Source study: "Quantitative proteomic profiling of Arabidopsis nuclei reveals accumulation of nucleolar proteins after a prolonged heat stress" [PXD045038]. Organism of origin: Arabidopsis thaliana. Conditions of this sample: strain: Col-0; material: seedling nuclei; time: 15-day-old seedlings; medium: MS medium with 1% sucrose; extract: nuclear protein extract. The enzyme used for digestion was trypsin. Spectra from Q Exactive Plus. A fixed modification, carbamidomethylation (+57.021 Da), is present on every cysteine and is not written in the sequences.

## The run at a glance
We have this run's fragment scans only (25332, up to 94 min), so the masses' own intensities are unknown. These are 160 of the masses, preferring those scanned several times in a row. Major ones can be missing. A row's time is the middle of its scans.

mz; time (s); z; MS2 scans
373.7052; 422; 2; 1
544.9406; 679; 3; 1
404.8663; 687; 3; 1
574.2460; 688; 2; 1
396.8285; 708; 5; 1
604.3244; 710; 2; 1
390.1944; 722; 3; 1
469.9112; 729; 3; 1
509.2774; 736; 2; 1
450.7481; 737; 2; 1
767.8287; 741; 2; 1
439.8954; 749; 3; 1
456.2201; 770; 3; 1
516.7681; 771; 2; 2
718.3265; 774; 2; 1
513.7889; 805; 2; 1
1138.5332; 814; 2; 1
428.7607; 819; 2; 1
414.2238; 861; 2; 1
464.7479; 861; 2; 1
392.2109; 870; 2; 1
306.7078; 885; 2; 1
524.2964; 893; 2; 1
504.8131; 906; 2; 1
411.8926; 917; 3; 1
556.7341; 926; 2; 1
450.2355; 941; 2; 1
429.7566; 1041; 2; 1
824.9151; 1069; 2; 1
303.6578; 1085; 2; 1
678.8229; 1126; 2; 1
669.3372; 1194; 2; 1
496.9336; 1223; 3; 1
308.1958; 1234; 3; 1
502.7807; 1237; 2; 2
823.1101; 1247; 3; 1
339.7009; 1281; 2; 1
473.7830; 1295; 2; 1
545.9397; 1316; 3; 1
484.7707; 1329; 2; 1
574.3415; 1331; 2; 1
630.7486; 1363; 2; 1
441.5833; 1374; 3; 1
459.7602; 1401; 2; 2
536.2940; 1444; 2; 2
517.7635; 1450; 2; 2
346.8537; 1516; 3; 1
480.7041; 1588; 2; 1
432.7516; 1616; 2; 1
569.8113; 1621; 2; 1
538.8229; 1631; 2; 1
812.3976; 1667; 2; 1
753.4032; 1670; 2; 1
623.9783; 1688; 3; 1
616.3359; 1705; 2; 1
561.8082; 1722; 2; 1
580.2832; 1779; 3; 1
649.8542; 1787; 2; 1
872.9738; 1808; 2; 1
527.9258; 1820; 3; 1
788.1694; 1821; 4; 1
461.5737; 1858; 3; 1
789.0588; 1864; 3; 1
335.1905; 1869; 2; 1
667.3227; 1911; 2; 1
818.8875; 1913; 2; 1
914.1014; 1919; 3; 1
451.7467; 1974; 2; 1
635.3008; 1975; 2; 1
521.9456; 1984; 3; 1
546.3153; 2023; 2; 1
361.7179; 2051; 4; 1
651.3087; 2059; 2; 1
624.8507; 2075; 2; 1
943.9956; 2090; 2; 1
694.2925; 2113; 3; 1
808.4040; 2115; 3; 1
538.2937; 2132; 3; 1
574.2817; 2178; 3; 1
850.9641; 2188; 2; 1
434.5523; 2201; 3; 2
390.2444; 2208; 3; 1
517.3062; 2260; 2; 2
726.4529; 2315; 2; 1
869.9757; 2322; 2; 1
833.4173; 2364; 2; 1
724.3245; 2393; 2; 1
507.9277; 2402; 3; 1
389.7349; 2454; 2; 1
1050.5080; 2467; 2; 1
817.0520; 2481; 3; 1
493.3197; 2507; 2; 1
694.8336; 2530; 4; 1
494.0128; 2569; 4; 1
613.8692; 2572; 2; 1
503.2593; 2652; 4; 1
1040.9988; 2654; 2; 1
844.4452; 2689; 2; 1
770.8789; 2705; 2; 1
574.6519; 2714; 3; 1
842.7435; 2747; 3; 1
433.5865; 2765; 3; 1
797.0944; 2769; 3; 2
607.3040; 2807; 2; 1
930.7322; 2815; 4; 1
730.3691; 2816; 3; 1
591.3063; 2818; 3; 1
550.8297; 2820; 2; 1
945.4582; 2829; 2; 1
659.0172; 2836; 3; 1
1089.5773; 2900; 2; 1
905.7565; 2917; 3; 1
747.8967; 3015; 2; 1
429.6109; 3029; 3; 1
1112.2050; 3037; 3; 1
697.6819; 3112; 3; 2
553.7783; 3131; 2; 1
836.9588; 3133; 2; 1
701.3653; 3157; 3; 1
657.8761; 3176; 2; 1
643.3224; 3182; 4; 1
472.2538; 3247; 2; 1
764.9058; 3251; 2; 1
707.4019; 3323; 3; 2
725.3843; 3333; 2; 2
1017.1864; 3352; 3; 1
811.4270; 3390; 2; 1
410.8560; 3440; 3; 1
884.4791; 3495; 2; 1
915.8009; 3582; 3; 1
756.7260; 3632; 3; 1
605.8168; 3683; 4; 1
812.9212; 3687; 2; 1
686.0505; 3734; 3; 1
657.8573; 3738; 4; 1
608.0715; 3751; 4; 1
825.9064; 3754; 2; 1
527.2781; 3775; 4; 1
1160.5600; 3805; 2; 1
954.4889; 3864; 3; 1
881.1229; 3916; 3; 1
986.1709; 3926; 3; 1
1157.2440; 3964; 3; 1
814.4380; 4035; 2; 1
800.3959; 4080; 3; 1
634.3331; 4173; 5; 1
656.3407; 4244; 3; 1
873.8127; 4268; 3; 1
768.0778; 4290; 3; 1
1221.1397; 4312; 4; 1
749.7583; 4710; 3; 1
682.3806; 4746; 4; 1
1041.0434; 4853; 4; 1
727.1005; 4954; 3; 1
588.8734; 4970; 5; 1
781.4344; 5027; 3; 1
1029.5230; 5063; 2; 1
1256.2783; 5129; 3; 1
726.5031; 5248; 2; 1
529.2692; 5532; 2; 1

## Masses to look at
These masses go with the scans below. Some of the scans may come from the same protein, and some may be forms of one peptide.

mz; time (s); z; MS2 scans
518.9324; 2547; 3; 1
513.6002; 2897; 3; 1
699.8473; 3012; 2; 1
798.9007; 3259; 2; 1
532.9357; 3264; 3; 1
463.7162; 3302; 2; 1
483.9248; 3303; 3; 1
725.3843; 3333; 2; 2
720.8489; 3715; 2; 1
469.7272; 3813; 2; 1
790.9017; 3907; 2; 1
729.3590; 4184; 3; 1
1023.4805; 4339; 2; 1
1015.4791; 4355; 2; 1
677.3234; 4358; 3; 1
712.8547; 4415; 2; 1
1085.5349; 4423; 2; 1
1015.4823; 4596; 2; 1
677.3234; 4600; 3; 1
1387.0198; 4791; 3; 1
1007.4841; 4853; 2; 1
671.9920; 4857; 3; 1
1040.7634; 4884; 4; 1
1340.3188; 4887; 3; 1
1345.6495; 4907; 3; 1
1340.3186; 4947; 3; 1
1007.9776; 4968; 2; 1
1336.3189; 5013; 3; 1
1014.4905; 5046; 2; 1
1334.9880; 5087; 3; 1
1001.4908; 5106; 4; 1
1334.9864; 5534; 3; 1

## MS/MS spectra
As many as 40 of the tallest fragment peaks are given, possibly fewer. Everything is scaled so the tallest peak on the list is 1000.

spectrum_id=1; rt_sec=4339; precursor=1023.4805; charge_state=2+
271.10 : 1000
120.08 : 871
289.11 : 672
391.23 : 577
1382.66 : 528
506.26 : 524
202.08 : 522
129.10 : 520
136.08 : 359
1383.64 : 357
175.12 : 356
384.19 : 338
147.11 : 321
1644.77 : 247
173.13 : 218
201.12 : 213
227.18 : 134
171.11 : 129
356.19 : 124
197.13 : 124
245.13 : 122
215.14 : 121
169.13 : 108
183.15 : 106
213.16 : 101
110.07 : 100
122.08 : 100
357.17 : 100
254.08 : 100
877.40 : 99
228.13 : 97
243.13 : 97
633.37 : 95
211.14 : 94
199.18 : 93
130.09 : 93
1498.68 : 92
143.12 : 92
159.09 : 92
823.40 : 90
Peak assignments:
147.11	y1
391.23	y3
506.26	y4
823.40	y6
1382.66	y11
1644.77	y13
202.08	b2
289.11	b3
129.10	y1-H2O
130.09	y1-NH3
271.10	b3-H2O
384.19	b4-H2O
173.13	int. SI-CO
201.12	int. SI
245.13	int. PF
120.08	Imm-F
159.09	Imm-W
Rank 1: SNSIFDPFSLDVW[+31.9898]DPFK
Chance of being right: 85%
Also possible: none of these (15%)
Source protein: 17.8 kDa class I heat shock protein (HSP17.8, Q9LNW0)

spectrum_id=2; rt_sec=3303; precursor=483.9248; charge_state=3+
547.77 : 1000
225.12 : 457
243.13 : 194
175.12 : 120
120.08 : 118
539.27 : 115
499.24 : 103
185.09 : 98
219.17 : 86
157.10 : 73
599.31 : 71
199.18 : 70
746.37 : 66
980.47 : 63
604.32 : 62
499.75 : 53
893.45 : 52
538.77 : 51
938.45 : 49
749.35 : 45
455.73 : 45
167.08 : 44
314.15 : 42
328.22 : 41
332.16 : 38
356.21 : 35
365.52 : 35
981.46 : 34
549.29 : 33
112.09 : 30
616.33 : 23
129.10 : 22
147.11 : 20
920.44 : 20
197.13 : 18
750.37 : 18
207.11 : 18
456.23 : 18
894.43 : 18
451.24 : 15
Peak assignments:
175.12	y1
616.33	y5
455.73	y7 2+
499.24	y8 2+
547.77	y9 2+
365.52	y9 3+
604.32	y10 2+
243.13	b2
356.21	b3
599.31	y5-NH3
746.37	y6-NH3
893.45	y7-NH3
980.47	y8-NH3
538.77	y9-H2O 2+
539.27	y9-NH3 2+
225.12	b2-H2O
328.22	a3
157.10	int. PS-CO
167.08	int. PS-H2O
185.09	int. PS
314.15	int. PSF-H2O
332.16	int. PSF
112.09	Imm-R-NH3
120.08	Imm-F
Rank 1: [+42.0106]-SLIPSFFGNNRR
Chance of being right: 99%
Source protein: 17.8 kDa class I heat shock protein (HSP17.8, Q9LNW0) (or a close relative)

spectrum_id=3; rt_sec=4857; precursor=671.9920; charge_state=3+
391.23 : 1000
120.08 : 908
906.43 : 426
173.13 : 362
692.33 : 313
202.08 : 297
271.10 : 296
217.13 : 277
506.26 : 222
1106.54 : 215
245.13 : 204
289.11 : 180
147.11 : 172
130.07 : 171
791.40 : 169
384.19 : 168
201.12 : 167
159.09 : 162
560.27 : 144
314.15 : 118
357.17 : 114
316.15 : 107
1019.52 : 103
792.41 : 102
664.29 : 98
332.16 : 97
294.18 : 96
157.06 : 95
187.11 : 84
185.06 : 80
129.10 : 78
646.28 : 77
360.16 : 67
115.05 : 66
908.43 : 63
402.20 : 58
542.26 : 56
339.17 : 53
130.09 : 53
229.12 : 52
Against scan 1, this peptide measures about 31.99 Da lighter. Shared peaks include scan 1's b2, b3, y1, y3 and y4. Moved by the same mass: that scan's y6 to 791.40.
Peak assignments:
147.11	y1
294.18	y2
391.23	y3
506.26	y4
692.33	y5
791.40	y6
906.43	y7
1019.52	y8
1106.54	y9
202.08	b2
289.11	b3
402.20	b4
664.29	b6
908.43	b8
129.10	y1-H2O
130.09	y1-NH3
185.06	b2-NH3
271.10	b3-H2O
384.19	b4-H2O
646.28	b6-H2O
173.13	int. SI-CO
201.12	int. SI
217.13	int. PF-CO
229.12	int. LD
245.13	int. PF
360.16	int. FDP
560.27	int. PFSLD
120.08	Imm-F
159.09	Imm-W
Rank 1: SNSIFDPFSLDVWDPFK
Chance of being right: 99%
Source protein: 17.8 kDa class I heat shock protein (HSP17.8, Q9LNW0)

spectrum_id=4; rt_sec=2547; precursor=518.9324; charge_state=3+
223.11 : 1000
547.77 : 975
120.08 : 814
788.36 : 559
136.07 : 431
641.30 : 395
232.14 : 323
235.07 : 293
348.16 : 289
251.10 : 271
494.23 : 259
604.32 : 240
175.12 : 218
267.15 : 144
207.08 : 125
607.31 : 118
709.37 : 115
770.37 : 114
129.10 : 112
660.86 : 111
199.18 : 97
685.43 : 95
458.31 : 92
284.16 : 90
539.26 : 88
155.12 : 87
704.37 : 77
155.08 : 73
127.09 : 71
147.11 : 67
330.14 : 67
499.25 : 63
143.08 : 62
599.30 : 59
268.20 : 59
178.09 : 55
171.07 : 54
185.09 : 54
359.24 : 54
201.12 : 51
Compared with scan 2, the neutral mass is about 105.02 Da heavier. The peaks in common include scan 2's y1, y8 2+, y9 2+ and y10 2+. Moved by the same mass: scan 2's b2 to 348.16 (b3 here).
Peak assignments:
175.12	y1
499.25	y8 2+
547.77	y9 2+
604.32	y10 2+
660.86	y11 2+
704.37	y12 2+
235.07	b2
348.16	b3
599.30	y5-NH3
539.26	y9-NH3 2+
171.07	b2-CH4SO
284.16	b3-CH4SO
330.14	b3-H2O
207.08	a2
185.09	int. PS
201.12	int. SL
120.08	Imm-F
Rank 1: M[+15.9949]SLIPSFFGNNRR
Chance of being right: 99%
Source protein: 17.8 kDa class I heat shock protein (HSP17.8, Q9LNW0) (or a close relative)

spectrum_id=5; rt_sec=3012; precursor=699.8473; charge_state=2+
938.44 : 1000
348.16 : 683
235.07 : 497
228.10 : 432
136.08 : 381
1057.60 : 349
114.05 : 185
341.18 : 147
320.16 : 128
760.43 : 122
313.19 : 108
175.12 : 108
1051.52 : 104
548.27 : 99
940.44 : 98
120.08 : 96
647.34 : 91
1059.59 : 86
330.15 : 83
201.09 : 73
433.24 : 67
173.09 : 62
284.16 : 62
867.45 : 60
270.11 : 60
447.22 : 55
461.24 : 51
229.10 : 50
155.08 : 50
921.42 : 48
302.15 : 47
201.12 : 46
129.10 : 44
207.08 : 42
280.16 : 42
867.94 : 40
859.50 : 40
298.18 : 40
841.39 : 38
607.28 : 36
Relative to scan 4, the neutral mass is about 156.10 Da lighter. The peaks in common include that scan's b2, b3 and y1.
Peak assignments:
175.12	y1
607.28	y5
841.39	y7
938.44	y8
1051.52	y9
235.07	b2
348.16	b3
461.24	b4
921.42	y8-NH3
284.16	b3-CH4SO
330.15	b3-H2O
207.08	a2
320.16	a3
433.24	a4
201.12	int. SL
280.16	int. IPS-H2O
298.18	int. IPS
120.08	Imm-F
Rank 1: M[+15.9949]SLIPSFFGNNR
Chance of being right: 99%
Source protein: 17.8 kDa class I heat shock protein (HSP17.8, Q9LNW0) (or a close relative)

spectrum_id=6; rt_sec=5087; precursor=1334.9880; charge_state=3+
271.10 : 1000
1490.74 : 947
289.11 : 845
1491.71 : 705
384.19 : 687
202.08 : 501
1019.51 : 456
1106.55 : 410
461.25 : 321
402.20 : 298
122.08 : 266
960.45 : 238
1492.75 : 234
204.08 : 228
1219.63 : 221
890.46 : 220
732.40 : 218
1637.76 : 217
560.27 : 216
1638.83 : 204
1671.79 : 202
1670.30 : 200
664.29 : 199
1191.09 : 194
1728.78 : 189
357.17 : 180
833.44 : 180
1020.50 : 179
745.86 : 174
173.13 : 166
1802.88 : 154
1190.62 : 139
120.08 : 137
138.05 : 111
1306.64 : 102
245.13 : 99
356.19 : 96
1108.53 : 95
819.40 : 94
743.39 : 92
Relative to scan 3, the neutral mass is about 1988.99 Da heavier. Recurring here: that scan's b2, b3, b4 and b6.
Peak assignments:
461.25	y4
732.40	y7
833.44	y8
1019.51	y10
1106.55	y11
1219.63	y12
1306.64	y13
1490.74	y15
819.40	y16 2+
1190.62	y22 2+
1670.30	y30 2+
202.08	b2
289.11	b3
402.20	b4
664.29	b6
1108.53	b10
1492.75	b26 2+
271.10	b3-H2O
384.19	b4-H2O
245.13	int. PF
560.27	int. PFSLD
120.08	Imm-F
Rank 1: SNSIFDPFSLDVWDPFKELQFPSSLSGETSAITNAR
Chance of being right: 90%
Source protein: 17.8 kDa class I heat shock protein (HSP17.8, Q9LNW0)

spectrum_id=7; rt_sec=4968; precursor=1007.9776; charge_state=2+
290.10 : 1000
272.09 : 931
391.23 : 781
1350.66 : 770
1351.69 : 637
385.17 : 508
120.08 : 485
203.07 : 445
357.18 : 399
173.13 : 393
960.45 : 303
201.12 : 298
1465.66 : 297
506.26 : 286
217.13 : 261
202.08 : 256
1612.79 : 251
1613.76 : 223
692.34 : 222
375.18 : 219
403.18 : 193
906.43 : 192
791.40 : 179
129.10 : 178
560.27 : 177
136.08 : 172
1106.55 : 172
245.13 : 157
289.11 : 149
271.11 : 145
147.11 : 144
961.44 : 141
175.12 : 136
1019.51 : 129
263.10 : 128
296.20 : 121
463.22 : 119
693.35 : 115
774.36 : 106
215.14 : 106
Against scan 3, this peptide measures about 0.99 Da heavier. Recurring here: scan 3's y1, y3, y4, y5, y6, y7, y8 and y9. Moved by the same mass: that scan's b2 to 203.07, b3 to 290.10, b4 to 403.18.
Peak assignments:
147.11	y1
391.23	y3
506.26	y4
692.34	y5
791.40	y6
906.43	y7
1019.51	y8
1106.55	y9
1350.66	y11
1612.79	y13
203.07	b2
290.10	b3
403.18	b4
129.10	y1-H2O
272.09	b3-H2O
385.17	b4-H2O
375.18	a4
173.13	int. SI-CO
201.12	int. SI
217.13	int. PF-CO
245.13	int. PF
263.10	int. FD
463.22	int. N[+0.9840]SIF
560.27	int. PFSLD
120.08	Imm-F
Rank 1: SN[+0.9840]SIFDPFSLDVWDPFK
Chance of being right: 95%
Source protein: 17.8 kDa class I heat shock protein (HSP17.8, Q9LNW0)

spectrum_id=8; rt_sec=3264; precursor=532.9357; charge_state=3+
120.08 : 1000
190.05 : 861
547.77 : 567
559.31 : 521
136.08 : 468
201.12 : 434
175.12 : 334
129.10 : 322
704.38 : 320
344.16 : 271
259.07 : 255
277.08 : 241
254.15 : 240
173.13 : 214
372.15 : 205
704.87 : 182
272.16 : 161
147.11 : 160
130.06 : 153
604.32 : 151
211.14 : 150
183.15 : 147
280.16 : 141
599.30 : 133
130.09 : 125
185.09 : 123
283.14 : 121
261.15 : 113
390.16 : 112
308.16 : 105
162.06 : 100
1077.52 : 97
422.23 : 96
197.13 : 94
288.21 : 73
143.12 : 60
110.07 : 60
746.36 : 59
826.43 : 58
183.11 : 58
Against scan 4, the neutral mass is about 42.01 Da heavier. Recurring here: that scan's y1, y9 2+, y10 2+ and y12 2+. Shifted by that mass: that scan's b2 to 277.08, b3 to 390.16.
Peak assignments:
175.12	y1
559.31	y4
547.77	y9 2+
604.32	y10 2+
704.38	y12 2+
190.05	b1
277.08	b2
390.16	b3
599.30	y5-NH3
746.36	y6-NH3
1077.52	y9-NH3
259.07	b2-H2O
372.15	b3-H2O
162.06	a1
173.13	int. SL-CO
183.11	int. SL-H2O
183.15	int. IP-CO
185.09	int. PS
201.12	int. SL
211.14	int. IP
120.08	Imm-F
Rank 1: [+42.0106]-M[+15.9949]SLIPSFFGNNRR
Chance of being right: 99%
Source protein: 17.8 kDa class I heat shock protein (HSP17.8, Q9LNW0) (or a close relative)

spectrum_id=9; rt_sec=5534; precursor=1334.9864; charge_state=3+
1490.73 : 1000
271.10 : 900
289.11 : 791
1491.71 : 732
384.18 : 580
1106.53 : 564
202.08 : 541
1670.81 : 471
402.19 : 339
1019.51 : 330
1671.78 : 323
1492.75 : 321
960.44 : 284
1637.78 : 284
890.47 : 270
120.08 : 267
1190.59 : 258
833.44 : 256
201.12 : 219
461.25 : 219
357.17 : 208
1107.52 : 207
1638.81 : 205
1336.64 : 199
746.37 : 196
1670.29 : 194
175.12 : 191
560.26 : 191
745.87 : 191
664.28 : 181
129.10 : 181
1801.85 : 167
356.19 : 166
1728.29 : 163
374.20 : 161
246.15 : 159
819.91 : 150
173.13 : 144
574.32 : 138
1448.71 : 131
Same precursor as scan 6, but 7 min later. The peaks in common include scan 6's b4, b6, y4, y8, y10, y11, y15 and y30 2+.
Peak assignments:
175.12	y1
246.15	y2
461.25	y4
574.32	y5
833.44	y8
1019.51	y10
1106.53	y11
1490.73	y15
745.87	y15 2+
1190.59	y22 2+
1670.29	y30 2+
202.08	b2
289.11	b3
402.19	b4
664.28	b6
271.10	b3-H2O
384.18	b4-H2O
374.20	a4
173.13	int. SI-CO
201.12	int. SI
560.26	int. PFSLD
120.08	Imm-F
Rank 1: SNSIFDPFSLDVWDPFKELQFPSSLSGETSAITNAR
Chance of being right: 90%
Source protein: 17.8 kDa class I heat shock protein (HSP17.8, Q9LNW0)

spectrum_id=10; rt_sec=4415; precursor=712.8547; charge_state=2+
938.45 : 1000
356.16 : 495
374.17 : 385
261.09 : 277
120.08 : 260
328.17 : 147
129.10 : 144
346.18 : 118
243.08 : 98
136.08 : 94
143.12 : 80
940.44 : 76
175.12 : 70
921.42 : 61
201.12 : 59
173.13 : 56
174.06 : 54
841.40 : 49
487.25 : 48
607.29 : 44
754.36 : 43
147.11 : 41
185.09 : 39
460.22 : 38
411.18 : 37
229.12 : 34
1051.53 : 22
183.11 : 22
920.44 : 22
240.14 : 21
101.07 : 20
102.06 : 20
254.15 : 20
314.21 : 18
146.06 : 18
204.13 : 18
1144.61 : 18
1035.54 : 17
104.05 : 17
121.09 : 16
Against scan 5, this peptide measures about 26.01 Da heavier. The peaks in common include scan 5's y1, y5, y7, y8 and y9. Moved by the same mass: scan 5's b2 to 261.09, b3 to 374.17, b4 to 487.25.
Peak assignments:
175.12	y1
460.22	y4
607.29	y5
754.36	y6
841.40	y7
938.45	y8
1051.53	y9
174.06	b1
261.09	b2
374.17	b3
487.25	b4
920.44	y8-H2O
921.42	y8-NH3
243.08	b2-H2O
356.16	b3-H2O
146.06	a1
346.18	a3
173.13	int. SL-CO
183.11	int. SL-H2O
185.09	int. PS
201.12	int. SL
314.21	int. SLI
104.05	Imm-M
120.08	Imm-F
121.09	Imm-F 13C
Rank 1: [+42.0106]-MSLIPSFFGNNR
Chance of being right: 99%
Source protein: 17.8 kDa class I heat shock protein (HSP17.8, Q9LNW0) (or a close relative)

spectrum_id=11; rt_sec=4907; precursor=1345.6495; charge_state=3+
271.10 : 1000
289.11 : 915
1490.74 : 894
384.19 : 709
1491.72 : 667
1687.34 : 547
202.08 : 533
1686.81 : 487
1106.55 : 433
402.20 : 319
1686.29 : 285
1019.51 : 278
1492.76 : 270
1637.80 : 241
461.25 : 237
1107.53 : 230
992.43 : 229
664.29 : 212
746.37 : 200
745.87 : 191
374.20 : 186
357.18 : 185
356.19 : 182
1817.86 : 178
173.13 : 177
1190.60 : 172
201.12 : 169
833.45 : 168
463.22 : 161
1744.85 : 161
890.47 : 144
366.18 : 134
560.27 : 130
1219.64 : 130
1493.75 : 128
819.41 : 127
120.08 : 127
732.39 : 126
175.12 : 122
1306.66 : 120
Peak assignments:
175.12	y1
461.25	y4
732.39	y7
833.45	y8
1019.51	y10
1106.55	y11
1219.64	y12
1306.66	y13
1490.74	y15
745.87	y15 2+
1637.80	y16
819.41	y16 2+
1190.60	y22 2+
202.08	b2
289.11	b3
402.20	b4
664.29	b6
271.10	b3-H2O
384.19	b4-H2O
1686.81	b30-H2O 2+
374.20	a4
173.13	int. SI-CO
201.12	int. SI
463.22	int. SIFD
560.27	int. PFSLD
120.08	Imm-F
746.37	y15 2+ 13C
Rank 1: SNSIFDPFSLDVW[+31.9898]DPFKELQFPSSLSGETSAITNAR
Chance of being right: 35%
Also possible: none of these (65%)
Source protein: 17.8 kDa class I heat shock protein (HSP17.8, Q9LNW0), if the peptide is right

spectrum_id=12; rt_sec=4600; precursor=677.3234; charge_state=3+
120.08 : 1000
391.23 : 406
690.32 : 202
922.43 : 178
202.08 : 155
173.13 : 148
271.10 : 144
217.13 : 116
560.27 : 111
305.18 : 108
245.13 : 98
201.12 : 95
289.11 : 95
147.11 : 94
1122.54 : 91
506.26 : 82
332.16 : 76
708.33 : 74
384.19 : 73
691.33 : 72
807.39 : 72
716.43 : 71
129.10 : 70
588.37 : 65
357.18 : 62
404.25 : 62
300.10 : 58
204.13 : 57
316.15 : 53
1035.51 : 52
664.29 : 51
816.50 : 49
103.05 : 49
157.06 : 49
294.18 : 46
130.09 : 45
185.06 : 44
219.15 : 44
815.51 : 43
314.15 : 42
Compared with scan 3, the neutral mass is about 15.99 Da heavier. The peaks in common include that scan's b2, b3, b6, y1, y2, y3 and y4. Moved by the same mass: scan 3's y5 to 708.33, y6 to 807.39, y7 to 922.43, y8 to 1035.51, y9 to 1122.54.
Peak assignments:
147.11	y1
294.18	y2
391.23	y3
506.26	y4
708.33	y5
807.39	y6
922.43	y7
1035.51	y8
1122.54	y9
202.08	b2
289.11	b3
664.29	b6
129.10	y1-H2O
130.09	y1-NH3
690.32	y5-H2O
185.06	b2-NH3
271.10	b3-H2O
384.19	b4-H2O
173.13	int. SI-CO
201.12	int. SI
217.13	int. PF-CO
245.13	int. PF
314.15	int. PFS-H2O
332.16	int. PFS
560.27	int. PFSLD
120.08	Imm-F
Rank 1: SNSIFDPFSLDVW[+15.9949]DPFK
Chance of being right: 90%
Source protein: 17.8 kDa class I heat shock protein (HSP17.8, Q9LNW0)

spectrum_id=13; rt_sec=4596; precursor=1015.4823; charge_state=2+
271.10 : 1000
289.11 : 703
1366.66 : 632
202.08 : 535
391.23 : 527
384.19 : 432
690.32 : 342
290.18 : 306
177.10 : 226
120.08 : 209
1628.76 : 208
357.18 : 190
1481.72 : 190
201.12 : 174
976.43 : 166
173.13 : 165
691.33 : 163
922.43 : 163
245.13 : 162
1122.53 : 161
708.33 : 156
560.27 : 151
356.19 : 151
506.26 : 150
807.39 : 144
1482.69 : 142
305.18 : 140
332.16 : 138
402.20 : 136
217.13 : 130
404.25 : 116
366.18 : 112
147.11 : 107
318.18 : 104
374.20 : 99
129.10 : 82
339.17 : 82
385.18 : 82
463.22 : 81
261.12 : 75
Same neutral mass as scan 12, at another charge and at about the same time. Recurring here: that scan's b3, y1, y3, y4, y5, y6, y7 and y9.
Peak assignments:
147.11	y1
391.23	y3
506.26	y4
708.33	y5
807.39	y6
922.43	y7
1122.53	y9
1366.66	y11
1481.72	y12
1628.76	y13
202.08	b2
289.11	b3
402.20	b4
129.10	y1-H2O
374.20	y3-NH3
690.32	y5-H2O
271.10	b3-H2O
384.19	b4-H2O
261.12	a3
173.13	int. SI-CO
201.12	int. SI
217.13	int. PF-CO
245.13	int. PF
332.16	int. PFS
463.22	int. SIFD
560.27	int. PFSLD
120.08	Imm-F
Rank 1: SNSIFDPFSLDVW[+15.9949]DPFK
Chance of being right: 90%
Source protein: 17.8 kDa class I heat shock protein (HSP17.8, Q9LNW0)

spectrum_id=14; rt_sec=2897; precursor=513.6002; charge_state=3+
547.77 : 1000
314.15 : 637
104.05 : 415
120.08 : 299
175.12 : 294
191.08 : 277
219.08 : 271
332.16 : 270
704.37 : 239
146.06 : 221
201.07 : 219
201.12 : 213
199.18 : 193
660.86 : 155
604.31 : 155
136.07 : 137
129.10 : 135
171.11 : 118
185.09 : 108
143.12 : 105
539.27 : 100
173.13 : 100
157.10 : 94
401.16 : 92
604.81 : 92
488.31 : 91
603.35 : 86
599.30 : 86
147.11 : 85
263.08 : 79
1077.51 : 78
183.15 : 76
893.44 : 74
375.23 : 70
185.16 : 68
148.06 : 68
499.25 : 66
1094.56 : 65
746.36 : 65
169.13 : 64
Against scan 4, the neutral mass is about 16.00 Da lighter. Recurring here: that scan's y1, y8 2+, y9 2+, y10 2+, y11 2+ and y12 2+. Shifted by that mass: that scan's b2 to 219.08, b3 to 332.16.
Peak assignments:
175.12	y1
499.25	y8 2+
547.77	y9 2+
604.31	y10 2+
660.86	y11 2+
704.37	y12 2+
219.08	b2
332.16	b3
599.30	y5-NH3
746.36	y6-NH3
539.27	y9-NH3 2+
201.07	b2-H2O
314.15	b3-H2O
191.08	a2
157.10	int. PS-CO
173.13	int. SL-CO
185.09	int. PS
201.12	int. SL
104.05	Imm-M
120.08	Imm-F
Rank 1: MSLIPSFFGNNRR
Chance of being right: 99%
Source protein: 17.8 kDa class I heat shock protein (HSP17.8, Q9LNW0) (or a close relative)

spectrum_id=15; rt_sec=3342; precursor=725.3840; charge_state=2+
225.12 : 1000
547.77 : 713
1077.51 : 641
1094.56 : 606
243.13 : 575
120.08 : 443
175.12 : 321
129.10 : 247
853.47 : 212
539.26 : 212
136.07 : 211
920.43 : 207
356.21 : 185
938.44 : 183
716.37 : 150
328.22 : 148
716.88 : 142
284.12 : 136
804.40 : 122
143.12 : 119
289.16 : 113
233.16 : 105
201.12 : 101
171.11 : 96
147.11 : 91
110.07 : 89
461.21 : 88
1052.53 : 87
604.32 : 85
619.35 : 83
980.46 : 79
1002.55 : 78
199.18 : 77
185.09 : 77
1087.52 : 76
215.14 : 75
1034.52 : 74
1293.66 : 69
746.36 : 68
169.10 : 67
The same neutral mass as scan 2, in a different charge state. Recurring here: scan 2's b2, b3, y1, y9 2+ and y10 2+.
Peak assignments:
175.12	y1
1094.56	y9
547.77	y9 2+
604.32	y10 2+
243.13	b2
356.21	b3
746.36	y6-NH3
980.46	y8-NH3
1077.51	y9-NH3
539.26	y9-NH3 2+
225.12	b2-H2O
215.14	a2
328.22	a3
716.37	precursor-H2O 2+
716.88	precursor-NH3 2+
185.09	int. PS
120.08	Imm-F
Rank 1: [+42.0106]-SLIPSFFGNNRR
Chance of being right: 90%
Source protein: 17.8 kDa class I heat shock protein (HSP17.8, Q9LNW0) (or a close relative)

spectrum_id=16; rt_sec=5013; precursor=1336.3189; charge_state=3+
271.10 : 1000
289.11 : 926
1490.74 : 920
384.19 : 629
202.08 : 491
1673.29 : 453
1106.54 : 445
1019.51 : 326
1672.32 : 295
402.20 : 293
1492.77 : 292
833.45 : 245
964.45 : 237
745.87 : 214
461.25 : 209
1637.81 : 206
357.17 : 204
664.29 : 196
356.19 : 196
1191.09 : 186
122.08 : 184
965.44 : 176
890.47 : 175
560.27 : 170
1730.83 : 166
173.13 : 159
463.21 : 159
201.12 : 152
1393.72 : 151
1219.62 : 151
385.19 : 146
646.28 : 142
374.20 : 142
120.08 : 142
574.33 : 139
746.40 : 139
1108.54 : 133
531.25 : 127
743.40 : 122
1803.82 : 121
Peak assignments:
461.25	y4
574.33	y5
833.45	y8
1019.51	y10
1106.54	y11
1219.62	y12
1490.74	y15
745.87	y15 2+
1637.81	y16
1672.32	y30 2+
202.08	b2
289.11	b3
402.20	b4
664.29	b6
1108.54	b10
271.10	b3-H2O
384.19	b4-H2O
531.25	b5-H2O
646.28	b6-H2O
1673.29	b30-NH3 2+
374.20	a4
173.13	int. SI-CO
201.12	int. SI
463.21	int. SIFD
560.27	int. PFSLD
120.08	Imm-F
Rank 1: SNSIFDPFSLDVW[+3.9949]DPFKELQFPSSLSGETSAITNAR
Chance of being right: 35%
Also possible: none of these (65%)
Source protein: 17.8 kDa class I heat shock protein (HSP17.8, Q9LNW0), if the peptide is right

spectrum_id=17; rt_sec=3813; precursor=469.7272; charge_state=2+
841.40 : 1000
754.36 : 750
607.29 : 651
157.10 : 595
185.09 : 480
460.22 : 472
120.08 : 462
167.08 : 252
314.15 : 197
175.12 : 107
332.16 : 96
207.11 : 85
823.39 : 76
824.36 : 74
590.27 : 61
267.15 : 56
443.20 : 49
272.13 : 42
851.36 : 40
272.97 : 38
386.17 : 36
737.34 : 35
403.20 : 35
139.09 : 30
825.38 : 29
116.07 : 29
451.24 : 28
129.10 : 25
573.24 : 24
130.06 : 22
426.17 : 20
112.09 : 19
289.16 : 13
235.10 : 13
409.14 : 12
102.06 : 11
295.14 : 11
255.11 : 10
Against scan 5, this peptide measures about 460.24 Da lighter. Shared peaks include scan 5's y1, y5 and y7.
Peak assignments:
175.12	y1
289.16	y2
403.20	y3
460.22	y4
607.29	y5
754.36	y6
841.40	y7
185.09	b2
332.16	b3
272.13	y2-NH3
386.17	y3-NH3
443.20	y4-NH3
590.27	y5-NH3
737.34	y6-NH3
823.39	y7-H2O
824.36	y7-NH3
167.08	b2-H2O
314.15	b3-H2O
157.10	a2
207.11	int. SF-CO
235.10	int. SF
267.15	int. FF-CO
295.14	int. FF
112.09	Imm-R-NH3
120.08	Imm-F
Rank 1: PSFFGNNR
Chance of being right: 99%
Source protein: 17.8 kDa class I heat shock protein (HSP17.8, Q9LNW0) (or a close relative)

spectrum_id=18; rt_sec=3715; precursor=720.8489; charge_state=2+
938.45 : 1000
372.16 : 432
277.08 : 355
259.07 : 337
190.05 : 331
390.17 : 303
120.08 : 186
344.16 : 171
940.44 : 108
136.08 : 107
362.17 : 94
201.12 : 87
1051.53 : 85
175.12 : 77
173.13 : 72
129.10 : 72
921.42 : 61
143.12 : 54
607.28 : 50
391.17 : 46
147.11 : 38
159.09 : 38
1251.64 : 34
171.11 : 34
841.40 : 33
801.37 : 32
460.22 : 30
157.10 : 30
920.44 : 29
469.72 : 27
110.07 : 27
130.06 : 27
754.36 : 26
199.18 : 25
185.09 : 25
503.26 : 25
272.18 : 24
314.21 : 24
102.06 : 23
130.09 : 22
Relative to scan 10, the neutral mass is about 15.99 Da heavier. Recurring here: that scan's y1, y4, y5, y6, y7, y8 and y9. Shifted by that mass: that scan's b1 to 190.05, b2 to 277.08, b3 to 390.17.
Peak assignments:
175.12	y1
460.22	y4
607.28	y5
754.36	y6
841.40	y7
938.45	y8
469.72	y8 2+
1051.53	y9
1251.64	y11
190.05	b1
277.08	b2
390.17	b3
503.26	b4
920.44	y8-H2O
921.42	y8-NH3
259.07	b2-H2O
372.16	b3-H2O
362.17	a3
157.10	int. PS-CO
173.13	int. SL-CO
185.09	int. PS
201.12	int. SL
314.21	int. SLI
120.08	Imm-F
Rank 1: [+42.0106]-M[+15.9949]SLIPSFFGNNR
Chance of being right: 99%
Source protein: 17.8 kDa class I heat shock protein (HSP17.8, Q9LNW0) (or a close relative)

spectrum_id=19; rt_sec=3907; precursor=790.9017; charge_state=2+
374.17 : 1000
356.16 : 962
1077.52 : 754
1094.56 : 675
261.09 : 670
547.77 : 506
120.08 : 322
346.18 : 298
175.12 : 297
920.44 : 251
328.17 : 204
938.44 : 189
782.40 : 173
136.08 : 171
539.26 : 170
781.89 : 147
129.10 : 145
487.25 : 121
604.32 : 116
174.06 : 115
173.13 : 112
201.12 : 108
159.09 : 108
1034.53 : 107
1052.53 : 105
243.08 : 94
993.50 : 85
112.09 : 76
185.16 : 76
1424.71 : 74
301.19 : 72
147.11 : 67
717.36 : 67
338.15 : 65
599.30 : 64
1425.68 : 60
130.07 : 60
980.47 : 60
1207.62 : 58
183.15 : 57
Relative to scan 8, the neutral mass is about 16.00 Da lighter. Recurring here: scan 8's y1, y9 2+ and y10 2+. Moved by the same mass: scan 8's b1 to 174.06, b2 to 261.09, b3 to 374.17.
Peak assignments:
175.12	y1
1094.56	y9
547.77	y9 2+
1207.62	y10
604.32	y10 2+
174.06	b1
261.09	b2
374.17	b3
487.25	b4
599.30	y5-NH3
980.47	y8-NH3
1077.52	y9-NH3
539.26	y9-NH3 2+
243.08	b2-H2O
356.16	b3-H2O
346.18	a3
781.89	precursor-H2O 2+
782.40	precursor-NH3 2+
173.13	int. SL-CO
201.12	int. SL
112.09	Imm-R-NH3
120.08	Imm-F
Rank 1: [+42.0106]-MSLIPSFFGNNRR
Chance of being right: 90%
Source protein: 17.8 kDa class I heat shock protein (HSP17.8, Q9LNW0) (or a close relative)

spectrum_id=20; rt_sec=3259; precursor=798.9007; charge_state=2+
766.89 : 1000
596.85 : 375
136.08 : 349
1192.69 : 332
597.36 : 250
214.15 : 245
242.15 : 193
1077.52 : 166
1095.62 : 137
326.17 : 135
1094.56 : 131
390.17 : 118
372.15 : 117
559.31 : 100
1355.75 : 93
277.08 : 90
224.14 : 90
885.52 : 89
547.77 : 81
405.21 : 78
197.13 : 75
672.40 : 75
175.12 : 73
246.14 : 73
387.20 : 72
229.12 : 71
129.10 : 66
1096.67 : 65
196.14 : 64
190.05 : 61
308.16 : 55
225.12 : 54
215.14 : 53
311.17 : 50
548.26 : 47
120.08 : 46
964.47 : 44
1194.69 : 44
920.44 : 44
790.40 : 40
The same neutral mass as scan 8, at another charge and at about the same time. The peaks in common include that scan's b1, b2, b3, y1, y4 and y9 2+.
Peak assignments:
175.12	y1
559.31	y4
1094.56	y9
547.77	y9 2+
190.05	b1
277.08	b2
390.17	b3
1077.52	y9-NH3
372.15	b3-H2O
120.08	Imm-F
Rank 1: [+42.0106]-M[+15.9949]SLIPSFFGNNRR
Chance of being right: 99%
Source protein: 17.8 kDa class I heat shock protein (HSP17.8, Q9LNW0) (or a close relative)

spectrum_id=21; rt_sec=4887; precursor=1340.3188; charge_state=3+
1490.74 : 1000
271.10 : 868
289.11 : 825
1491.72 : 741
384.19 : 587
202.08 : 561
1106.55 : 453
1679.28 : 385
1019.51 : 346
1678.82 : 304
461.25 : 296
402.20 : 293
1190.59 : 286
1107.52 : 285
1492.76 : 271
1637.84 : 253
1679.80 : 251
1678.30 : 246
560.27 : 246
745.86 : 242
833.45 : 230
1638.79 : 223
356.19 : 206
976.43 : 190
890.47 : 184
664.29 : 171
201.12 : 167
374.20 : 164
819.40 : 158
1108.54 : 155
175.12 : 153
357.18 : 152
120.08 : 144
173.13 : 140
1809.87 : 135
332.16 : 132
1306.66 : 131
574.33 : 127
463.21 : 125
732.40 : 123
Peak assignments:
175.12	y1
461.25	y4
574.33	y5
732.40	y7
833.45	y8
1019.51	y10
1106.55	y11
1306.66	y13
1490.74	y15
745.86	y15 2+
1637.84	y16
819.40	y16 2+
1190.59	y22 2+
1678.30	y30 2+
202.08	b2
289.11	b3
402.20	b4
664.29	b6
1108.54	b10
271.10	b3-H2O
384.19	b4-H2O
1491.72	b26-H2O 2+
1679.28	b30-NH3 2+
374.20	a4
173.13	int. SI-CO
201.12	int. SI
332.16	int. PFS
463.21	int. SIFD
560.27	int. PFSLD
120.08	Imm-F
Rank 1: SNSIFDPFSLDVW[+15.9949]DPFKELQFPSSLSGETSAITNAR
Chance of being right: 35%
Also possible: none of these (65%)
Source protein: 17.8 kDa class I heat shock protein (HSP17.8, Q9LNW0), if the peptide is right

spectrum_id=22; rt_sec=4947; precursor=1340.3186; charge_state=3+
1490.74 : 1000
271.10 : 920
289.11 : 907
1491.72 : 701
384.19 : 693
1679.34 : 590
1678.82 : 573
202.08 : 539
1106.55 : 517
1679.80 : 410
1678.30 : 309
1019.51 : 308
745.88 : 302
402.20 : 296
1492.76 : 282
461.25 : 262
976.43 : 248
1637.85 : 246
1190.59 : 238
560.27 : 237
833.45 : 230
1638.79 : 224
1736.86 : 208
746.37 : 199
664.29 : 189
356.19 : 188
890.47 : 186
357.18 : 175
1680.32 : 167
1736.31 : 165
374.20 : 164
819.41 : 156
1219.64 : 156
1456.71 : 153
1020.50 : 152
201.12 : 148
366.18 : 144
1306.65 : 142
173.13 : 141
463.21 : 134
Peak assignments:
461.25	y4
833.45	y8
1019.51	y10
1106.55	y11
1219.64	y12
1306.65	y13
1490.74	y15
745.88	y15 2+
1637.85	y16
819.41	y16 2+
1190.59	y22 2+
1678.30	y30 2+
202.08	b2
289.11	b3
402.20	b4
664.29	b6
271.10	b3-H2O
384.19	b4-H2O
1491.72	b26-H2O 2+
374.20	a4
173.13	int. SI-CO
201.12	int. SI
463.21	int. SIFD
560.27	int. PFSLD
Rank 1: SNSIFDPFSLDVW[+15.9949]DPFKELQFPSSLSGETSAITNAR
Chance of being right: 30%
Also possible: none of these (70%)
Source protein: 17.8 kDa class I heat shock protein (HSP17.8, Q9LNW0), if the peptide is right

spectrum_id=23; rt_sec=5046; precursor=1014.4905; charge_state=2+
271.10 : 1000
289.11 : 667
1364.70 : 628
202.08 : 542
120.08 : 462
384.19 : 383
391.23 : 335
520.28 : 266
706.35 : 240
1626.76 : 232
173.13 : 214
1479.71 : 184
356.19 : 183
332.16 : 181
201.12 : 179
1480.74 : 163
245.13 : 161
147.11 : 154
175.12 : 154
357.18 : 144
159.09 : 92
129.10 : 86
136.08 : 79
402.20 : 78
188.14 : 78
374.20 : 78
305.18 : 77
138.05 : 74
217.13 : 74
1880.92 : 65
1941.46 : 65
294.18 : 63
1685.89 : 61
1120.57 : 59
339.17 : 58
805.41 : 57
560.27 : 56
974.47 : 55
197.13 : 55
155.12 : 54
Peak assignments: no ion series assigned
Rank 1: not identified

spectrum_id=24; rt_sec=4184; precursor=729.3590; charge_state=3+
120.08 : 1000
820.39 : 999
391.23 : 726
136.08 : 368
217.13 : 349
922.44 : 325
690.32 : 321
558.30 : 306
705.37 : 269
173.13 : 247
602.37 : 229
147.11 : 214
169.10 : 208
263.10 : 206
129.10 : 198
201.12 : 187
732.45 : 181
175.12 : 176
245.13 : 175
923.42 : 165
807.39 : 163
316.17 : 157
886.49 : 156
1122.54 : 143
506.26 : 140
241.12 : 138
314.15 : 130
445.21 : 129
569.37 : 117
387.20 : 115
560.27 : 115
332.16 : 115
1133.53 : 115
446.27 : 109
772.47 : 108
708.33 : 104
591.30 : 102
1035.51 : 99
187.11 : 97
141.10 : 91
Against scan 13, this peptide measures about 156.11 Da heavier. Shared peaks include scan 13's y1, y3, y4, y5, y6, y7 and y9. Shifted by that mass: scan 13's b3 to 445.21 (b4 here), b4 to 558.30 (b5 here).
Peak assignments:
147.11	y1
391.23	y3
506.26	y4
708.33	y5
807.39	y6
922.44	y7
1035.51	y8
1122.54	y9
445.21	b4
558.30	b5
705.37	b6
820.39	b7
129.10	y1-H2O
690.32	y5-H2O
1133.53	b10-H2O
173.13	int. SI-CO
201.12	int. SI
217.13	int. PF-CO
245.13	int. PF
263.10	int. FD
314.15	int. PFS-H2O
332.16	int. PFS
560.27	int. PFSLD
120.08	Imm-F
Rank 1: RSNSIFDPFSLDVW[+15.9949]DPFK
Chance of being right: 90%
Source protein: 17.8 kDa class I heat shock protein (HSP17.8, Q9LNW0)

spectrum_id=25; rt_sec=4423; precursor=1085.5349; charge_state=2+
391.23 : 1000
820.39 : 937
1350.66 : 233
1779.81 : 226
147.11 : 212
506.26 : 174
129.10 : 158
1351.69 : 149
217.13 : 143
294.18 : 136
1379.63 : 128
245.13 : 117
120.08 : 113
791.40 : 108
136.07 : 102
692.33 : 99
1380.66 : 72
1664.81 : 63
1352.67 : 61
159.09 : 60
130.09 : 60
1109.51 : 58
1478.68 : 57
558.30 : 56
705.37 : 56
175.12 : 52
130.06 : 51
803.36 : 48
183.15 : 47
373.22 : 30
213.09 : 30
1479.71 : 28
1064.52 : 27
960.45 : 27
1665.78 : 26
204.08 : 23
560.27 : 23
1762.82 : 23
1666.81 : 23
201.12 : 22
Compared with scan 24, this peptide measures about 16.00 Da lighter. Recurring here: that scan's b5, b6, b7, y1, y3 and y4. Shifted by that mass: that scan's y5 to 692.33, y6 to 791.40.
Peak assignments:
147.11	y1
294.18	y2
391.23	y3
506.26	y4
692.33	y5
791.40	y6
1350.66	y11
558.30	b5
705.37	b6
820.39	b7
1064.52	b9
1664.81	b14
1779.81	b15
129.10	y1-H2O
130.09	y1-NH3
373.22	y3-H2O
803.36	b7-NH3
1762.82	b15-NH3
201.12	int. SI
213.09	int. DP
217.13	int. PF-CO
245.13	int. PF
560.27	int. PFSLD
120.08	Imm-F
159.09	Imm-W
Rank 1: RSNSIFDPFSLDVWDPFK
Chance of being right: 99%
Source protein: 17.8 kDa class I heat shock protein (HSP17.8, Q9LNW0)

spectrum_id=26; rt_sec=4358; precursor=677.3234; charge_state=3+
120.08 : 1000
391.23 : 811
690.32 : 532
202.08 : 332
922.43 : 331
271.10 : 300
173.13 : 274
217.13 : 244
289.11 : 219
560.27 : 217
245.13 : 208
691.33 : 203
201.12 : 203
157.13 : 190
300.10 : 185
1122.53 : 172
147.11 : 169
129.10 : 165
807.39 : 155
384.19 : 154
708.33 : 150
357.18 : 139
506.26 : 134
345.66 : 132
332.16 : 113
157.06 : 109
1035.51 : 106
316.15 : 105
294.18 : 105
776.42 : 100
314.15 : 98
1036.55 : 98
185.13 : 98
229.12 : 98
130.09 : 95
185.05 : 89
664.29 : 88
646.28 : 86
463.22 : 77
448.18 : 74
The same precursor as scan 12, but 4 min earlier. Shared peaks include scan 12's y2, y3, y4, y5, y6, y7, y8 and y9.
Peak assignments:
147.11	y1
294.18	y2
391.23	y3
506.26	y4
708.33	y5
807.39	y6
922.43	y7
1035.51	y8
1122.53	y9
202.08	b2
289.11	b3
664.29	b6
129.10	y1-H2O
130.09	y1-NH3
690.32	y5-H2O
345.66	y5-H2O 2+
185.05	b2-NH3
271.10	b3-H2O
384.19	b4-H2O
646.28	b6-H2O
173.13	int. SI-CO
201.12	int. SI
217.13	int. PF-CO
229.12	int. LD
245.13	int. PF
314.15	int. PFS-H2O
332.16	int. PFS
463.22	int. SIFD
560.27	int. PFSLD
120.08	Imm-F
Rank 1: SNSIFDPFSLDVW[+15.9949]DPFK
Chance of being right: 90%
Source protein: 17.8 kDa class I heat shock protein (HSP17.8, Q9LNW0)

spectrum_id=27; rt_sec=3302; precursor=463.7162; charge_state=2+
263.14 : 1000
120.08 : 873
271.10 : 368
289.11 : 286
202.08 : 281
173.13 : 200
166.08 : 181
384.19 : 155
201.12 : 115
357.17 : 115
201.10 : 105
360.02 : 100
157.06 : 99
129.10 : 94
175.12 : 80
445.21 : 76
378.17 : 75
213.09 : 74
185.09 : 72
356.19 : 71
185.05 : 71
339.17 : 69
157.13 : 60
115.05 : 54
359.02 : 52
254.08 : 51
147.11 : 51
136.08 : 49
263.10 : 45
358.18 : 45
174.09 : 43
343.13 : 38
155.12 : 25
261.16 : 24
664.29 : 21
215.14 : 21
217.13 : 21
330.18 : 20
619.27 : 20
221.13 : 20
Against scan 3, this peptide measures about 1087.54 Da lighter. The peaks in common include that scan's b2, b3 and b6.
Peak assignments:
166.08	y1
263.14	y2
378.17	y3
202.08	b2
289.11	b3
664.29	b6
185.05	b2-NH3
271.10	b3-H2O
384.19	b4-H2O
174.09	a2
173.13	int. SI-CO
185.09	int. DP-CO
201.12	int. SI
213.09	int. DP
261.16	int. IF
263.10	int. FD
120.08	Imm-F
Rank 1: SNSIFDPF
Chance of being right: 98%
Source protein: 17.8 kDa class I heat shock protein (HSP17.8, Q9LNW0)

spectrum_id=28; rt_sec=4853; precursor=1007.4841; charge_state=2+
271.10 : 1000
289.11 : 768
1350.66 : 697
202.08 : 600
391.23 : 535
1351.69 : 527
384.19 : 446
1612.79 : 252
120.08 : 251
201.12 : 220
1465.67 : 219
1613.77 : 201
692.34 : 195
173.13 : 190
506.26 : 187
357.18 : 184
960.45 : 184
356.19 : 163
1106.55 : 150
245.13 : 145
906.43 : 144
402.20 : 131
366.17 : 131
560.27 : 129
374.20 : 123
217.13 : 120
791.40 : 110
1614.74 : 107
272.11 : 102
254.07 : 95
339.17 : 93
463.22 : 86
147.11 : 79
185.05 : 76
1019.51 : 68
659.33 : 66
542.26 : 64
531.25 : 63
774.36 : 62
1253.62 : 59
The same neutral mass as scan 3, in a different charge state and at about the same time. Shared peaks include that scan's y1, y3, y4, y5, y6, y7, y8 and y9.
Peak assignments:
147.11	y1
391.23	y3
506.26	y4
692.34	y5
791.40	y6
906.43	y7
1019.51	y8
1106.55	y9
1253.62	y10
1350.66	y11
202.08	b2
289.11	b3
402.20	b4
374.20	y3-NH3
185.05	b2-NH3
271.10	b3-H2O
384.19	b4-H2O
531.25	b5-H2O
173.13	int. SI-CO
201.12	int. SI
217.13	int. PF-CO
245.13	int. PF
463.22	int. SIFD
560.27	int. PFSLD
120.08	Imm-F
Rank 1: SNSIFDPFSLDVWDPFK
Chance of being right: 99%
Source protein: 17.8 kDa class I heat shock protein (HSP17.8, Q9LNW0)

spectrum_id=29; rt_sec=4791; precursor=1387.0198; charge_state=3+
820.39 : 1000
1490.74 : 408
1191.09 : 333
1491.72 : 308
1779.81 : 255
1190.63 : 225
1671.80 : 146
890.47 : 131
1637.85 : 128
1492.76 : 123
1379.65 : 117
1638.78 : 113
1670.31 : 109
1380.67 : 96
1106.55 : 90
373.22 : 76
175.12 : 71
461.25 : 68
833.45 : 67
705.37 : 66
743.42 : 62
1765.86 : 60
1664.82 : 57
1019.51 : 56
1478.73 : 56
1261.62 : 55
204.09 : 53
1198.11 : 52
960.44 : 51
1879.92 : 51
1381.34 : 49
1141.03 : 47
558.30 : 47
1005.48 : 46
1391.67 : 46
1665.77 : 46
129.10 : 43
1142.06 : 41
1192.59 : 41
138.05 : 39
Relative to scan 6, this peptide measures about 156.10 Da heavier. Shared peaks include scan 6's y4, y8, y10, y11, y15, y22 2+ and y30 2+. Moved by the same mass: that scan's b4 to 558.30 (b5 here), b6 to 820.39 (b7 here).
Peak assignments:
175.12	y1
461.25	y4
833.45	y8
1019.51	y10
1106.55	y11
1490.74	y15
1765.86	y17
1190.63	y22 2+
1670.31	y30 2+
558.30	b5
705.37	b6
820.39	b7
1379.65	b12
1478.73	b13
1664.82	b14
1779.81	b15
1261.62	b21 2+
1381.34	precursor-NH3 3+
373.22	int. PFK
Rank 1: RSNSIFDPFSLDVWDPFKELQFPSSLSGETSAITNAR
Chance of being right: 90%
Source protein: 17.8 kDa class I heat shock protein (HSP17.8, Q9LNW0)

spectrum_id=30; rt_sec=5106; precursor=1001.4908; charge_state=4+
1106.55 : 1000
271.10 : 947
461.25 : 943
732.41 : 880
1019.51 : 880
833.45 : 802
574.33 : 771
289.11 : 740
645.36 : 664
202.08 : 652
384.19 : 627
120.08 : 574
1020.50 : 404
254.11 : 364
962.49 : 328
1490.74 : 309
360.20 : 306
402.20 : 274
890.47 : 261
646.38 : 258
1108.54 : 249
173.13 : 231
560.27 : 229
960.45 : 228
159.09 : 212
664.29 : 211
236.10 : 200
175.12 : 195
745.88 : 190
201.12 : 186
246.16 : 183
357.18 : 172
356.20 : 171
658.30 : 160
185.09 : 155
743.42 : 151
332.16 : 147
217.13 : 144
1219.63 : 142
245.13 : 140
Same neutral mass as scan 9, at another charge, but 7 min earlier. Recurring here: scan 9's y2, y4, y5, y8, y10, y11, y15 and y15 2+.
Peak assignments:
175.12	y1
246.16	y2
360.20	y3
461.25	y4
574.33	y5
645.36	y6
732.41	y7
833.45	y8
962.49	y9
1019.51	y10
1106.55	y11
1219.63	y12
1490.74	y15
745.88	y15 2+
202.08	b2
289.11	b3
402.20	b4
664.29	b6
1108.54	b10
271.10	b3-H2O
384.19	b4-H2O
173.13	int. SI-CO
185.09	int. PS
201.12	int. SI
217.13	int. PF-CO
245.13	int. PF
332.16	int. PFS
560.27	int. PFSLD
120.08	Imm-F
159.09	Imm-W
Rank 1: SNSIFDPFSLDVWDPFKELQFPSSLSGETSAITNAR
Chance of being right: 99%
Source protein: 17.8 kDa class I heat shock protein (HSP17.8, Q9LNW0)

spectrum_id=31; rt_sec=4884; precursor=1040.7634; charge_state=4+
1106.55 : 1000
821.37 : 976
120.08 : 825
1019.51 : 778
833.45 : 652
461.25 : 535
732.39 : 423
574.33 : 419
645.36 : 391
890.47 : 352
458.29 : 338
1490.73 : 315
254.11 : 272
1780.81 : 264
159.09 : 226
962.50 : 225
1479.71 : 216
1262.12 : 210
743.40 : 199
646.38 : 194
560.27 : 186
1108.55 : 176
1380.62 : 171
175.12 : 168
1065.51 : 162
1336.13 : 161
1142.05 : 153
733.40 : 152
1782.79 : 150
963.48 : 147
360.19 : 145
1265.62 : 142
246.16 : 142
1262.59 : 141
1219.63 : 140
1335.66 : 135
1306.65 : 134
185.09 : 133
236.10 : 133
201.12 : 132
Relative to scan 29, this peptide measures about 0.99 Da heavier. The peaks in common include scan 29's y1, y4, y8, y10, y11 and y15. Moved by the same mass, divided by the ion's charge: scan 29's b7 to 821.37, b12 to 1380.62, b13 to 1479.71, b15 to 1780.81, b21 2+ to 1262.12.
Peak assignments:
175.12	y1
246.16	y2
360.19	y3
461.25	y4
574.33	y5
645.36	y6
732.39	y7
833.45	y8
962.50	y9
1019.51	y10
1106.55	y11
1219.63	y12
1306.65	y13
1490.73	y15
821.37	b7
1065.51	b9
1265.62	b11
1380.62	b12
1479.71	b13
1780.81	b15
1262.12	b21 2+
1335.66	b22 2+
185.09	int. PS
201.12	int. SI
560.27	int. PFSLD
120.08	Imm-F
159.09	Imm-W
Rank 1: RSN[+0.9840]SIFDPFSLDVWDPFKELQFPSSLSGETSAITNAR
Chance of being right: 90%
Source protein: 17.8 kDa class I heat shock protein (HSP17.8, Q9LNW0)

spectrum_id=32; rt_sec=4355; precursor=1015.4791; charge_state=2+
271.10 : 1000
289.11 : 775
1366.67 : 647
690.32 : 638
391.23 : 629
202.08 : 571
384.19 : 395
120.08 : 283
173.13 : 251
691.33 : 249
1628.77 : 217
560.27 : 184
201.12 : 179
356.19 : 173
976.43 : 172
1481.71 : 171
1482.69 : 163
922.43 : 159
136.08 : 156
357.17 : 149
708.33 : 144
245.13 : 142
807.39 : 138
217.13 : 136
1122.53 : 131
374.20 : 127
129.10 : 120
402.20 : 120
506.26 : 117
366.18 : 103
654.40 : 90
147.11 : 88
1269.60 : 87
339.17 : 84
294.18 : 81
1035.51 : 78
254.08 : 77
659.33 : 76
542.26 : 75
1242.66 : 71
The same neutral mass as scan 12, at another charge, but 4 min earlier. Shared peaks include scan 12's y2, y3, y4, y5, y6, y7, y8 and y9.
Peak assignments:
147.11	y1
294.18	y2
391.23	y3
506.26	y4
708.33	y5
807.39	y6
922.43	y7
1035.51	y8
1122.53	y9
1269.60	y10
1366.67	y11
1481.71	y12
1628.77	y13
202.08	b2
289.11	b3
402.20	b4
129.10	y1-H2O
374.20	y3-NH3
690.32	y5-H2O
271.10	b3-H2O
384.19	b4-H2O
173.13	int. SI-CO
201.12	int. SI
217.13	int. PF-CO
245.13	int. PF
560.27	int. PFSLD
120.08	Imm-F
Rank 1: SNSIFDPFSLDVW[+15.9949]DPFK
Chance of being right: 90%
Source protein: 17.8 kDa class I heat shock protein (HSP17.8, Q9LNW0)

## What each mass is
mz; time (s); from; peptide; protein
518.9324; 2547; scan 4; M[+15.9949]SLIPSFFGNNRR; HSP17.8 (or a close relative)
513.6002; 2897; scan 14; MSLIPSFFGNNRR; HSP17.8 (or a close relative)
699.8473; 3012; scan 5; M[+15.9949]SLIPSFFGNNR; HSP17.8 (or a close relative)
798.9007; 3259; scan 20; [+42.0106]-M[+15.9949]SLIPSFFGNNRR; HSP17.8 (or a close relative)
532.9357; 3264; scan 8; [+42.0106]-M[+15.9949]SLIPSFFGNNRR; HSP17.8 (or a close relative)
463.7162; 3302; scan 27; SNSIFDPF; HSP17.8
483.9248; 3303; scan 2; [+42.0106]-SLIPSFFGNNRR; HSP17.8 (or a close relative)
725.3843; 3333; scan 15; [+42.0106]-SLIPSFFGNNRR; HSP17.8 (or a close relative)
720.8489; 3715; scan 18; [+42.0106]-M[+15.9949]SLIPSFFGNNR; HSP17.8 (or a close relative)
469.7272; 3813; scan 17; PSFFGNNR; HSP17.8 (or a close relative)
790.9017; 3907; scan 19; [+42.0106]-MSLIPSFFGNNRR; HSP17.8 (or a close relative)
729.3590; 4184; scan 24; RSNSIFDPFSLDVW[+15.9949]DPFK; HSP17.8
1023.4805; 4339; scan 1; SNSIFDPFSLDVW[+31.9898]DPFK; HSP17.8
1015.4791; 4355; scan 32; SNSIFDPFSLDVW[+15.9949]DPFK; HSP17.8
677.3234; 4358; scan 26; SNSIFDPFSLDVW[+15.9949]DPFK; HSP17.8
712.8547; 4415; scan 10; [+42.0106]-MSLIPSFFGNNR; HSP17.8 (or a close relative)
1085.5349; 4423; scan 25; RSNSIFDPFSLDVWDPFK; HSP17.8
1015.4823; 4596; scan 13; SNSIFDPFSLDVW[+15.9949]DPFK; HSP17.8
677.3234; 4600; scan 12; SNSIFDPFSLDVW[+15.9949]DPFK; HSP17.8
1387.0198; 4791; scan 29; RSNSIFDPFSLDVWDPFKELQFPSSLSGETSAITNAR; HSP17.8
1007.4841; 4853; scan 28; SNSIFDPFSLDVWDPFK; HSP17.8
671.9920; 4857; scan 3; SNSIFDPFSLDVWDPFK; HSP17.8
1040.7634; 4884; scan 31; RSN[+0.9840]SIFDPFSLDVWDPFKELQFPSSLSGETSAITNAR; HSP17.8
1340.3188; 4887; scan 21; SNSIFDPFSLDVW[+15.9949]DPFKELQFPSSLSGETSAITNAR (only a guess); HSP17.8, if the peptide is right
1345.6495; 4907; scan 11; SNSIFDPFSLDVW[+31.9898]DPFKELQFPSSLSGETSAITNAR (only a guess); HSP17.8, if the peptide is right
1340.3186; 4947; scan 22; SNSIFDPFSLDVW[+15.9949]DPFKELQFPSSLSGETSAITNAR (only a guess); HSP17.8, if the peptide is right
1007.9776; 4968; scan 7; SN[+0.9840]SIFDPFSLDVWDPFK; HSP17.8
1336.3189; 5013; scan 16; SNSIFDPFSLDVW[+3.9949]DPFKELQFPSSLSGETSAITNAR (only a guess); HSP17.8, if the peptide is right
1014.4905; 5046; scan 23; unknown; -
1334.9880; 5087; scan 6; SNSIFDPFSLDVWDPFKELQFPSSLSGETSAITNAR; HSP17.8
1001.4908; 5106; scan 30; SNSIFDPFSLDVWDPFKELQFPSSLSGETSAITNAR; HSP17.8
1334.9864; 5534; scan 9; SNSIFDPFSLDVWDPFKELQFPSSLSGETSAITNAR; HSP17.8

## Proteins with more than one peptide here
- Scans 1, 2, 3, 4, 5, 6, 7, 8, 9, 10, 12, 13, 14, 15, 17, 18, 19, 20, 24, 25, 26, 27, 28, 29, 30, 31 and 32: 9 peptides of 17.8 kDa class I heat shock protein (HSP17.8, Q9LNW0). These scans cover residues 1-49 of its 157 residues. 4 of the peptides could also come from a close relative. Scans 11, 16, 21 and 22 may belong here too.